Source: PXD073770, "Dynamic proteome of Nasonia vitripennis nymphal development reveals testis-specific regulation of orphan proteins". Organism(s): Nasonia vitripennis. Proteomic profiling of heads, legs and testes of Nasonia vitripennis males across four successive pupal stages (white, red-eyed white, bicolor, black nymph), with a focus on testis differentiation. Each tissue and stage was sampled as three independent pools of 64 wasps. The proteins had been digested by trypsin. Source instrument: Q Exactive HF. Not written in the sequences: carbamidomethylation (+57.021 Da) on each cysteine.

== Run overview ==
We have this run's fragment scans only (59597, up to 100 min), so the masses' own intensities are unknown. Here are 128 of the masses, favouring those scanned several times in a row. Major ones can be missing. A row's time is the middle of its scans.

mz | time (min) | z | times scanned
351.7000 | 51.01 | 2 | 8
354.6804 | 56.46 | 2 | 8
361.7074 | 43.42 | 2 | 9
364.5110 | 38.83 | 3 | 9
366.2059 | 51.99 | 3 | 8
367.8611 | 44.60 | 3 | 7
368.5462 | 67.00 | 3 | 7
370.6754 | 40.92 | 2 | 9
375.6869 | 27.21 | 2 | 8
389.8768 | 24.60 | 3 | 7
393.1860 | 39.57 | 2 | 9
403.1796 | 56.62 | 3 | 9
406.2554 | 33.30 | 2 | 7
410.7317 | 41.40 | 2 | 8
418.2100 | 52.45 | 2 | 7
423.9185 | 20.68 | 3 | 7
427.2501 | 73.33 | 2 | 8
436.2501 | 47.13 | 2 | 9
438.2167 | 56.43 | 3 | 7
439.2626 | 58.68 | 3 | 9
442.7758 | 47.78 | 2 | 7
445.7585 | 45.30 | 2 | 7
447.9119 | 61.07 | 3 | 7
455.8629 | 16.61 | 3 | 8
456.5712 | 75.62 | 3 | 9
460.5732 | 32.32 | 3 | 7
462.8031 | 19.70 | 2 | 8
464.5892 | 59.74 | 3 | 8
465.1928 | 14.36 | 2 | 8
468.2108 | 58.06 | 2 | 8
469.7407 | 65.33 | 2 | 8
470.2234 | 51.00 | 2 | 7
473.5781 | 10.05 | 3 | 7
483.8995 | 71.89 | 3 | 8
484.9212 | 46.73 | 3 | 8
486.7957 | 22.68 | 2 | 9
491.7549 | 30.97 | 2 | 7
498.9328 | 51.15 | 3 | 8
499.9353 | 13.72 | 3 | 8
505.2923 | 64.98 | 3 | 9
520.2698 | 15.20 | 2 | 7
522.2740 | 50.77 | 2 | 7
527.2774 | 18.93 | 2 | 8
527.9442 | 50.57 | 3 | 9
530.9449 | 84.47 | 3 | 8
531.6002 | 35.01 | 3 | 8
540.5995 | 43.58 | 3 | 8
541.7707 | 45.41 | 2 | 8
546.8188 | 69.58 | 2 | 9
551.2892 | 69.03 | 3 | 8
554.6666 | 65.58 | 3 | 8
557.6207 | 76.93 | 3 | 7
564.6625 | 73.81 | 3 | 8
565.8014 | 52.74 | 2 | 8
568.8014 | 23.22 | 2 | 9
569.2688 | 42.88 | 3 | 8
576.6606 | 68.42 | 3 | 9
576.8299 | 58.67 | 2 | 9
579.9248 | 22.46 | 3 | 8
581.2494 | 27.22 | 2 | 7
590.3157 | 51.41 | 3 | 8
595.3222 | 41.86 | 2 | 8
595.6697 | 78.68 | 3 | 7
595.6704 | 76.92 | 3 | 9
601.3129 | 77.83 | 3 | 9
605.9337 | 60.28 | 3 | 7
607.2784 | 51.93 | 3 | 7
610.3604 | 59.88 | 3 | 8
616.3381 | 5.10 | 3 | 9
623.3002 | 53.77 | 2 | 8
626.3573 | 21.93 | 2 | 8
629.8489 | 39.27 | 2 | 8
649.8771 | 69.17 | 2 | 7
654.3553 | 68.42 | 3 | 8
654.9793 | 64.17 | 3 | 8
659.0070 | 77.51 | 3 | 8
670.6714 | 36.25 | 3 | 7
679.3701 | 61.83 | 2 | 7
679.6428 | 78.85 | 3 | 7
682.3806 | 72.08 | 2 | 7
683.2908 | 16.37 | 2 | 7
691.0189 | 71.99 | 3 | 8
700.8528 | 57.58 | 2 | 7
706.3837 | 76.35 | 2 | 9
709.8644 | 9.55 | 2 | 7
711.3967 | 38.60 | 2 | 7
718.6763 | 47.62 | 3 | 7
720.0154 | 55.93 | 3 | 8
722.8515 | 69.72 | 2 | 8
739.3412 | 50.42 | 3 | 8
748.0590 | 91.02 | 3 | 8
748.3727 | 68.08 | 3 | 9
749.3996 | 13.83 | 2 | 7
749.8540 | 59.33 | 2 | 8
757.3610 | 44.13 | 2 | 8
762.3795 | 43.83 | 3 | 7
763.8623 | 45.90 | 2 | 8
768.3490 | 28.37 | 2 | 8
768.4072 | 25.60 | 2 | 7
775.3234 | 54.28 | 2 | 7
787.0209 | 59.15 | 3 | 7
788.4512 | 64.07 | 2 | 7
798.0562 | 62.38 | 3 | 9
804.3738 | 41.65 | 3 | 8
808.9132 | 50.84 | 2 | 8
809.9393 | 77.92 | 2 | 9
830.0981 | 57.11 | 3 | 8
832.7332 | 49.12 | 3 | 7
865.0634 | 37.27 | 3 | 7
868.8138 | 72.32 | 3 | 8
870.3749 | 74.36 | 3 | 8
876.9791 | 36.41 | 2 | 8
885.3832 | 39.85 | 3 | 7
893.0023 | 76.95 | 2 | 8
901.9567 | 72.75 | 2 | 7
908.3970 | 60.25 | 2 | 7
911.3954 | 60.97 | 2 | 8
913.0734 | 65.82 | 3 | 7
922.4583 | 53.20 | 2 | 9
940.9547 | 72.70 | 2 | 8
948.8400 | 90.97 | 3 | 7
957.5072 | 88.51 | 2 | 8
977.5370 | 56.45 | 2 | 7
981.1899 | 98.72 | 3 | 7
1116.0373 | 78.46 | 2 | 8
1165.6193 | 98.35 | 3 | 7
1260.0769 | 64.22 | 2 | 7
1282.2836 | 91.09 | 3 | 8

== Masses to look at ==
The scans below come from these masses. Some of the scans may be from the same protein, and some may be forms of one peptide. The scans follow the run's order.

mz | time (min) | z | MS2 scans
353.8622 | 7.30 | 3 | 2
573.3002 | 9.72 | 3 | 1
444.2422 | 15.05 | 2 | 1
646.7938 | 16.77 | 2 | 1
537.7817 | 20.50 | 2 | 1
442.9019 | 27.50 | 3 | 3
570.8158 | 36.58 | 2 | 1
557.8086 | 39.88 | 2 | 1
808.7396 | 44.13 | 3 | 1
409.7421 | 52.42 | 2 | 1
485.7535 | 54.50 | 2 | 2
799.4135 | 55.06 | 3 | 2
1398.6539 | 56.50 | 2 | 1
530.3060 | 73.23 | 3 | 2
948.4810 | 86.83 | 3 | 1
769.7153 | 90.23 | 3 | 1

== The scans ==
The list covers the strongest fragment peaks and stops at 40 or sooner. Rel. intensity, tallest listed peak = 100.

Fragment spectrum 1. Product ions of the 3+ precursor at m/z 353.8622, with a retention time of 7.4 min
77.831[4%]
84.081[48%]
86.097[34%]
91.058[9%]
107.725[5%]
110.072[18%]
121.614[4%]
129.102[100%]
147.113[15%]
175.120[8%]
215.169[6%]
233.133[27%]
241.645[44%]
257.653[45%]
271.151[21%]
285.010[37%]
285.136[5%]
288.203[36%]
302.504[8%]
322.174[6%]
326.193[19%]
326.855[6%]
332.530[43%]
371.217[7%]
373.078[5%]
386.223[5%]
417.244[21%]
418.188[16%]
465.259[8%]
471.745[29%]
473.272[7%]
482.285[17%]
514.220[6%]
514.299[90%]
Peak assignments: 84.081 = imm. K-NH3, 86.097 = imm. L/I, 175.120 = y1, 257.653 = y4++, 271.151 = b2, 288.203 = y2, 322.174 = b5++, 332.530 = precursor-CH4SO+++, 417.244 = y3, 418.188 = b3, 482.285 = b4-CH4SO, 514.299 = y4
Best candidate: RNM[Oxidation]KPEIR
Confidence: 99%
Source protein: Large ribosomal subunit protein eL24 (100118205, A0A7M7IWY5)

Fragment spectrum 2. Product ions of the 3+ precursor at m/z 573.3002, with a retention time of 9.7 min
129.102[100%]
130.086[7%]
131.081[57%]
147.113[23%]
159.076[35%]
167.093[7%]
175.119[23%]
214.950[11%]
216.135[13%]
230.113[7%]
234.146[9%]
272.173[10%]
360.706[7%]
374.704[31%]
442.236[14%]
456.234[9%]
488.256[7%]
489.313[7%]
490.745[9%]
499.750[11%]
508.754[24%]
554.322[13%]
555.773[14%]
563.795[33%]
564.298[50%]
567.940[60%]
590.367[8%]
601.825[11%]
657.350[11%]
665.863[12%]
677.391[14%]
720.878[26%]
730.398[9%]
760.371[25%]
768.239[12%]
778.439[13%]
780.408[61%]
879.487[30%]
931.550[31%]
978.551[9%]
Peak assignments: 131.081 = a2, 159.076 = b2, 175.119 = y1, 489.313 = y4, 590.367 = y5, 601.825 = y11++, 657.350 = y12-NH3++, 665.863 = y12++, 677.391 = y6, 720.878 = y13-H2O++, 778.439 = y7, 780.408 = y14++, 879.487 = y8, 978.551 = y9
Best candidate: SATQQSHVTTSTVSKR
Confidence: 99%
Source protein: Moesin/ezrin/radixin homolog 1 (A0A7M7HAB9)

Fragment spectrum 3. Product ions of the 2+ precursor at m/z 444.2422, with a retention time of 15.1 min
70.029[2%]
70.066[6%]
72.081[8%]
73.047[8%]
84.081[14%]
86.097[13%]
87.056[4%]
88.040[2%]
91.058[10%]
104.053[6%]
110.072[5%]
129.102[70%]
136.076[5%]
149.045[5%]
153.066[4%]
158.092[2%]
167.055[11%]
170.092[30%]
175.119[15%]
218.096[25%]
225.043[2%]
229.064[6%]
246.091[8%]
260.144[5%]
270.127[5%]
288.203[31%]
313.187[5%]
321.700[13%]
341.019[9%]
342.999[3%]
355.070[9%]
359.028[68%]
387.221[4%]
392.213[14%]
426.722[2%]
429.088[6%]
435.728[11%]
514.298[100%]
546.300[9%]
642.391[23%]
Relative to scan 1, the neutral mass is about 172.09 Da lighter. Shared peaks include that scan's y1, y2 and y4. Shifted by that mass: that scan's b3 to 246.091 (b2 here).
Peak assignments: 70.066 = imm. P, 84.081 = imm. K-NH3, 86.097 = imm. L/I, 87.056 = a1, 104.053 = imm. M, 158.092 = y1-NH3, 175.119 = y1, 218.096 = a2, 229.064 = b2-NH3, 246.091 = b2, 260.144 = int MK, 288.203 = y2, 313.187 = y5-NH3++, 321.700 = y5++, 387.221 = y6++, 435.728 = precursor-NH3++, 514.298 = y4, 642.391 = y5
Best candidate: NMKPEIR
Confidence: 99%
Source protein: Large ribosomal subunit protein eL24 (100118205, A0A7M7IWY5)

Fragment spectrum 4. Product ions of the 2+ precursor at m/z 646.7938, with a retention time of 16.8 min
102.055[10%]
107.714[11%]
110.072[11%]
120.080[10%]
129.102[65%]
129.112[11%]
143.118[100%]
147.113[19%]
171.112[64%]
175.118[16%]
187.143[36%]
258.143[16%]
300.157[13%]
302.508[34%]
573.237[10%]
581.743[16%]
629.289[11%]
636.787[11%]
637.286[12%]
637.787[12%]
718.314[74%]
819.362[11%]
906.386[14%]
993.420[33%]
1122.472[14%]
Peak assignments: 102.055 = imm. E, 129.102 = y1-H2O, 143.118 = a2, 147.113 = y1, 171.112 = b2, 300.157 = b3, 637.787 = precursor-H2O++, 718.314 = y6, 819.362 = y7, 906.386 = y8, 993.420 = y9, 1122.472 = y10
Best candidate: AVESSTPDNMNK
Confidence: 99%
Source protein: Rho GTPase-activating protein 44 (A0A7M7TDQ5)

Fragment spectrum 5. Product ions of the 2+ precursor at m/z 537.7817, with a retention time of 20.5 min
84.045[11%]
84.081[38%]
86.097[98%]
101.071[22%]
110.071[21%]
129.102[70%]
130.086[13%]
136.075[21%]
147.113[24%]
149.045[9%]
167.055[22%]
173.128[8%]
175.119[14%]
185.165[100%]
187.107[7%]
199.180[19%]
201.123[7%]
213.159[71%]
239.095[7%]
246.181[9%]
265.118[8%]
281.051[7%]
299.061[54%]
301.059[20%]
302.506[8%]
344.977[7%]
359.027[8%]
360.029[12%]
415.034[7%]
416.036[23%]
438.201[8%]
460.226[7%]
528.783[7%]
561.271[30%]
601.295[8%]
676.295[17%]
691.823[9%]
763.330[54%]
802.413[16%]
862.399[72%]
Peak assignments: 86.097 = imm. L/I, 175.119 = y1, 185.165 = a2, 187.107 = int VS, 213.159 = b2, 460.226 = y4, 561.271 = y5, 676.295 = y6, 763.330 = y7, 862.399 = y8
Best candidate: LVVSDTGNNR
Confidence: 99%
Source protein: Thioredoxin domain-containing protein (A0A7M7LMU8)

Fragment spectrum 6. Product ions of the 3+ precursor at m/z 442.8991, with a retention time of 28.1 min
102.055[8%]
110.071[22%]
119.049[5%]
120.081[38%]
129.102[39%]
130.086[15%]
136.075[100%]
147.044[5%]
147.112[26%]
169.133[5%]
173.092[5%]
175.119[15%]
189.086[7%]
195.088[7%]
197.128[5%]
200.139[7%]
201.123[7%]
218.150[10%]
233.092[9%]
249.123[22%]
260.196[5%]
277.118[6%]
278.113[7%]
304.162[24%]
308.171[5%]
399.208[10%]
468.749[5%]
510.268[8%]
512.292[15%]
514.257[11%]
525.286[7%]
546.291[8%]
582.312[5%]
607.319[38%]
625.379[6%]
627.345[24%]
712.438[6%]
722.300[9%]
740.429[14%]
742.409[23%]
Peak assignments: 110.071 = imm. H, 129.102 = y1-H2O, 130.086 = y1-NH3, 136.075 = imm. Y, 147.112 = y1, 169.133 = int PV-CO, 195.088 = int GH, 197.128 = int PV, 200.139 = y2-H2O, 201.123 = y2-NH3, 218.150 = y2, 278.113 = b2, 308.171 = int IGH, 468.749 = y9++, 525.286 = y10++, 546.291 = y5, 582.312 = y11++, 627.345 = y6-H2O, 742.409 = y7
Best candidate: YNIGHPVVNDAK
Confidence: 99%
Source protein: Thioredoxin domain-containing protein (A0A7M7LMU8)

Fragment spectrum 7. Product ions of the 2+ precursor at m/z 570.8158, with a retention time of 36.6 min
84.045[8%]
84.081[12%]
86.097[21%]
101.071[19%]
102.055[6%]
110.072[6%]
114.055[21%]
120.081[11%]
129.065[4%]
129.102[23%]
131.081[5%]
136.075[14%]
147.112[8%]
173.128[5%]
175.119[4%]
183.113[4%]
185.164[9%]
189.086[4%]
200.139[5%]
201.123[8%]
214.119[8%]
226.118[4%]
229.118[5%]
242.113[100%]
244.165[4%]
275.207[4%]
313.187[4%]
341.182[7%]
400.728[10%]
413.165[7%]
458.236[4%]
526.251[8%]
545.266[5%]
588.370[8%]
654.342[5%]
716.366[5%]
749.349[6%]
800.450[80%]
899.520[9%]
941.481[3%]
Peak assignments: 84.045 = imm. E-H2O, 84.081 = imm. K-NH3, 86.097 = imm. L/I, 101.071 = imm. Q, 102.055 = imm. E, 114.055 = b1, 129.102 = y1-H2O, 147.112 = y1, 214.119 = a2, 242.113 = b2, 275.207 = y2, 313.187 = a3, 341.182 = b3, 400.728 = y7++, 413.165 = int PDAE, 526.251 = int PDAEL, 588.370 = y5, 654.342 = int PDAELK, 800.450 = y7, 899.520 = y8
Best candidate: [Acetyl]-AQVPDAELKK
Confidence: 99%
Source protein: Prefoldin subunit 1 (100119137, A0A7M7G8W0)

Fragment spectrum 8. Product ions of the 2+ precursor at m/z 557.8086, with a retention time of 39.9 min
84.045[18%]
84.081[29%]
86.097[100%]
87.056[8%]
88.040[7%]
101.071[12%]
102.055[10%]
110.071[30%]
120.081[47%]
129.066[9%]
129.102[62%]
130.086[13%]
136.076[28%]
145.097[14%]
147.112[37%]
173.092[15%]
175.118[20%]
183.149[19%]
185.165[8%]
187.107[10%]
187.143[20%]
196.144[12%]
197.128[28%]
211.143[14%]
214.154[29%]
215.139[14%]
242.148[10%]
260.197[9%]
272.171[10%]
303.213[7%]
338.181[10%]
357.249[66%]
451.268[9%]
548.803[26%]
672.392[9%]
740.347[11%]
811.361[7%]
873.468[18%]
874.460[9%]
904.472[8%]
Peak assignments: 84.045 = imm. Q-NH3, 84.081 = imm. K-NH3, 86.097 = imm. L/I, 87.056 = imm. N, 88.040 = imm. D, 101.071 = a1, 129.102 = y1-H2O, 130.086 = y1-NH3, 147.112 = y1, 183.149 = int IP-CO, 211.143 = int IP, 214.154 = a2, 242.148 = b2, 260.197 = y2, 357.249 = y3, 548.803 = precursor-H2O++, 672.392 = y6, 873.468 = y8
Best candidate: QISNDSIPLK
Confidence: 99%
Source protein: Thioredoxin domain-containing protein (A0A7M7LMU8)

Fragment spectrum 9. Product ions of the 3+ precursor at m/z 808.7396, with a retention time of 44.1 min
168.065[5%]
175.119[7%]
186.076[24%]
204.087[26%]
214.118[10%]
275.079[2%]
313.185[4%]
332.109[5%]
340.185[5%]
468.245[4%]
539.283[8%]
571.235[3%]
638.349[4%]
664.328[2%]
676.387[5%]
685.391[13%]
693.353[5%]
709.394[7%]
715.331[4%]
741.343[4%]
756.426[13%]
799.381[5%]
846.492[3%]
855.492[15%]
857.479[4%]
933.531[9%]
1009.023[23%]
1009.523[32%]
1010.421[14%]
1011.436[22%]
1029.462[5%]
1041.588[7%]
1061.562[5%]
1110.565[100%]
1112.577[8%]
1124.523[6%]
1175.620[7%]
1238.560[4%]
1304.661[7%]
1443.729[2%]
Peak assignments: no assignments
Best candidate: none found

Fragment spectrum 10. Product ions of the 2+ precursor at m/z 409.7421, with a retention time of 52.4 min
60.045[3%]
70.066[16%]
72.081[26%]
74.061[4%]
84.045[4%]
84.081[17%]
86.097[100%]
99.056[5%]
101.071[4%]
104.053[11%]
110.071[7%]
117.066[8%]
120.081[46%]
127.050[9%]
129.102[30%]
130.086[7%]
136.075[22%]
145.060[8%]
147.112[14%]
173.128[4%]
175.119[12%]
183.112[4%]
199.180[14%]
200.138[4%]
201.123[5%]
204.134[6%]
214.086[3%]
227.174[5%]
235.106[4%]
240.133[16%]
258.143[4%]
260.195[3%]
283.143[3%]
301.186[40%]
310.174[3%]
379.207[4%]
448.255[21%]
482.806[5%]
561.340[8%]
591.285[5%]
Peak assignments: 60.045 = imm. S, 70.066 = imm. P, 84.081 = imm. K-NH3, 86.097 = imm. L/I, 117.066 = a2, 120.081 = imm. F, 127.050 = b2-H2O, 129.102 = y1-H2O, 130.086 = y1-NH3, 145.060 = b2, 147.112 = y1, 173.128 = int SL-CO, 183.112 = int SL-H2O, 199.180 = int LL-CO, 201.123 = int SL, 204.134 = y2, 227.174 = int LL, 240.133 = b3-H2O, 258.143 = b3, 301.186 = y3, 448.255 = y4, 561.340 = y5
Best candidate: GSLLFPGK
Confidence: 99%
Source protein: Thioredoxin domain-containing protein (A0A7M7LMU8)

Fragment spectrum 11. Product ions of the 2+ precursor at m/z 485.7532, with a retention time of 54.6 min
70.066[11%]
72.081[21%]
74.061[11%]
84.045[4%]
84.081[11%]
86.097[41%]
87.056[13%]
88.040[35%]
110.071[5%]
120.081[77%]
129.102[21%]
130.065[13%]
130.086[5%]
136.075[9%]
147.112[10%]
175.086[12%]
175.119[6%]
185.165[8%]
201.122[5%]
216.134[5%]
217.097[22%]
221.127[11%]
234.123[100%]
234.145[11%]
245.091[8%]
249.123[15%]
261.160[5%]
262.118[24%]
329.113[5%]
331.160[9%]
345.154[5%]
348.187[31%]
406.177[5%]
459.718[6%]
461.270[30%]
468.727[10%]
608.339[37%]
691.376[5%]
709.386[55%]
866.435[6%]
Peak assignments: 74.061 = imm. T, 84.081 = imm. K-NH3, 86.097 = imm. L/I, 87.056 = a1, 120.081 = imm. F, 129.102 = y1-H2O, 130.086 = y1-NH3, 147.112 = y1, 216.134 = y2-H2O, 221.127 = int FT-CO, 234.123 = a2, 234.145 = y2, 245.091 = b2-NH3, 249.123 = int FT, 261.160 = int FL, 262.118 = b2, 331.160 = y3-NH3, 345.154 = b3-H2O, 348.187 = y3, 461.270 = y4, 608.339 = y5, 691.376 = y6-H2O, 709.386 = y6
Best candidate: NFTFLNSK
Confidence: 99%
Source protein: Large ribosomal subunit protein eL24 (100118205, A0A7M7IWY5)

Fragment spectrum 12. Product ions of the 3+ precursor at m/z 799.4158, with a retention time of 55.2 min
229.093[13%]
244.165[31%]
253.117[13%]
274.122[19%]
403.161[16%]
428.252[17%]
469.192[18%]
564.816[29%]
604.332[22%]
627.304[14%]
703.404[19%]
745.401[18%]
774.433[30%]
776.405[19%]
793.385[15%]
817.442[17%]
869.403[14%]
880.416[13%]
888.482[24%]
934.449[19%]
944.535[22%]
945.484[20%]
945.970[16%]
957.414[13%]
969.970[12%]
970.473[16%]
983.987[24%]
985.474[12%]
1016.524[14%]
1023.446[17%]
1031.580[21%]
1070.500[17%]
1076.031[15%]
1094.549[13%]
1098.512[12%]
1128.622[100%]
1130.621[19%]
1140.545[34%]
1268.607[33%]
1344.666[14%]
Peak assignments: 229.093 = b2, 564.816 = y11++, 604.332 = y5, 703.404 = y6, 774.433 = y7, 869.403 = b8, 944.535 = y9, 1031.580 = y10, 1128.622 = y11, 1140.545 = b11, 1268.607 = b12
Best candidate: NNTYPHAASLAQPSGLAVSQELK
Confidence: 90%
Source protein: Thioredoxin domain-containing protein (A0A7M7LMU8)

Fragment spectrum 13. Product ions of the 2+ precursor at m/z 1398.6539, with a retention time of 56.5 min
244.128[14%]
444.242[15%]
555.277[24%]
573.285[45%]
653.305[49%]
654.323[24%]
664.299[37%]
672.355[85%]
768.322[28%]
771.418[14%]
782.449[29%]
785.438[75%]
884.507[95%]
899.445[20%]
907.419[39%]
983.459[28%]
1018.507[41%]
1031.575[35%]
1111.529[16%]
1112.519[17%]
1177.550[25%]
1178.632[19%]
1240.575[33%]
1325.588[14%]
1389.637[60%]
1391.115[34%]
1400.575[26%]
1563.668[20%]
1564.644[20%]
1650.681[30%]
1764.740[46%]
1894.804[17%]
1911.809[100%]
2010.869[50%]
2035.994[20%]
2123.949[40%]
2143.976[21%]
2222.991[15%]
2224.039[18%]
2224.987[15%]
Peak assignments: no assignments
Best candidate: unidentified

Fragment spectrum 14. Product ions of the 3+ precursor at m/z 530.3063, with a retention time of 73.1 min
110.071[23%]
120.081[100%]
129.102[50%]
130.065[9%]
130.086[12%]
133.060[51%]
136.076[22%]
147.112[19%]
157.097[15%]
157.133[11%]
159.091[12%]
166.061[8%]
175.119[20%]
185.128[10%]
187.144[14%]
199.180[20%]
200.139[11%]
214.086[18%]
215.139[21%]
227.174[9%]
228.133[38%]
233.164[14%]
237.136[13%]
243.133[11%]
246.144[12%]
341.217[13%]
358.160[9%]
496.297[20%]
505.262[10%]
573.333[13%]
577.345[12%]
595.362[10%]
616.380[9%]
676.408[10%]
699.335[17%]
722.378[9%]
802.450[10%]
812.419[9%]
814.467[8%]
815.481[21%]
Peak assignments: 129.102 = y1-H2O, 130.086 = y1-NH3, 147.112 = y1, 187.144 = a2, 215.139 = b2, 505.262 = y5
Best candidate: ITTIRAVNKSVDSGK
Confidence: 60%
Source protein: Uncharacterized protein (100680213, A0A7M7IU29), if the peptide is right

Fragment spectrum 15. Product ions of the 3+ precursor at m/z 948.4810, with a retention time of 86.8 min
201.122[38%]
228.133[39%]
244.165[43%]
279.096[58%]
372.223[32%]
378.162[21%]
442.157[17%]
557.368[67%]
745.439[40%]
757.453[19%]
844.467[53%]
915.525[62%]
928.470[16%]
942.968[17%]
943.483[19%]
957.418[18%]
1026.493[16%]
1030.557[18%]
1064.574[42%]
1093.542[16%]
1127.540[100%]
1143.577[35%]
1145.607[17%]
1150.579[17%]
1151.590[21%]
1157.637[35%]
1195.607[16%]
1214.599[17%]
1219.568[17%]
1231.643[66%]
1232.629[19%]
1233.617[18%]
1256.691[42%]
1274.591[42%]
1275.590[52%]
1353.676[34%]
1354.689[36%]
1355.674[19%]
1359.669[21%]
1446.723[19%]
Peak assignments: 557.368 = y5, 745.439 = y7, 1030.557 = y10, 1214.599 = y12-NH3, 1231.643 = y12, 1446.723 = y14
Best candidate: WSLNLPSIDWNASQSNGDLSTPLSIK
Confidence: 60%
Source protein: Thioredoxin domain-containing protein (A0A7M7LMU8), if the peptide is right

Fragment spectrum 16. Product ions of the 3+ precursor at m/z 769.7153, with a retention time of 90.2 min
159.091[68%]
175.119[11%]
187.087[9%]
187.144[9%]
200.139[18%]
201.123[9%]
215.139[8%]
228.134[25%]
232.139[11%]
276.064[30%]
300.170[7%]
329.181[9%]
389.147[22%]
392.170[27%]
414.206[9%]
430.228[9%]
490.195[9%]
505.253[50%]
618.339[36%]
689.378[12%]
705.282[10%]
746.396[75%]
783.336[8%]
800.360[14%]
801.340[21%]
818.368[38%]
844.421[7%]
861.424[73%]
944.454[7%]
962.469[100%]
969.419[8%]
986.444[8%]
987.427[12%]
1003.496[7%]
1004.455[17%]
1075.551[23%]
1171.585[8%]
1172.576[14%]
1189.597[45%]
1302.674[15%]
Peak assignments: no assignments
Best candidate: unknown

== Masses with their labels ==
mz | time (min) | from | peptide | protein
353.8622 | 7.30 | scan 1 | RNM[Oxidation]KPEIR | Large ribosomal subunit protein eL24 (A0A7M7IWY5)
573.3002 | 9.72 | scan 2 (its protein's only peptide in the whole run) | SATQQSHVTTSTVSKR | Moesin/ezrin/radixin homolog 1 (A0A7M7HAB9) (rests on one peptide)
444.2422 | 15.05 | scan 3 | NMKPEIR | Large ribosomal subunit protein eL24 (A0A7M7IWY5)
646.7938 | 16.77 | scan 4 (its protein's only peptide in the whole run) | AVESSTPDNMNK | Rho GTPase-activating protein 44 (A0A7M7TDQ5) (rests on one peptide)
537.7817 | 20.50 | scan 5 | LVVSDTGNNR | Thioredoxin domain-containing protein (A0A7M7LMU8)
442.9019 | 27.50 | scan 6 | YNIGHPVVNDAK | Thioredoxin domain-containing protein (A0A7M7LMU8)
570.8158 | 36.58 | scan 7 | [Acetyl]-AQVPDAELKK | Prefoldin subunit 1 (A0A7M7G8W0)
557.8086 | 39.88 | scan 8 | QISNDSIPLK | Thioredoxin domain-containing protein (A0A7M7LMU8)
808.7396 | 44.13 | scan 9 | unknown | -
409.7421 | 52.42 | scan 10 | GSLLFPGK | Thioredoxin domain-containing protein (A0A7M7LMU8)
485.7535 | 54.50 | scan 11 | NFTFLNSK | Large ribosomal subunit protein eL24 (A0A7M7IWY5)
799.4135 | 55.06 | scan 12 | NNTYPHAASLAQPSGLAVSQELK | Thioredoxin domain-containing protein (A0A7M7LMU8)
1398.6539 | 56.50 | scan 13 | unknown | -
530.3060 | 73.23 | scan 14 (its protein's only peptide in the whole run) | ITTIRAVNKSVDSGK (uncertain) | Uncharacterized protein (A0A7M7IU29), if the peptide is right (rests on one peptide)
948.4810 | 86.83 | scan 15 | WSLNLPSIDWNASQSNGDLSTPLSIK (uncertain) | Thioredoxin domain-containing protein (A0A7M7LMU8), if the peptide is right
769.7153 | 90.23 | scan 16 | unknown | -

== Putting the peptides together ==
- Scans 1, 3 and 11: 3 peptides of Large ribosomal subunit protein eL24 (100118205, A0A7M7IWY5). These scans cover residues 28-35 and 94-101 of its 154 residues.
- Scans 5, 6, 8, 10 and 12: 5 peptides of Thioredoxin domain-containing protein (A0A7M7LMU8). These scans cover residues 213-224, 277-286, 297-304, 316-325 and 478-500 of its 768 residues. Scan 15 may belong here too.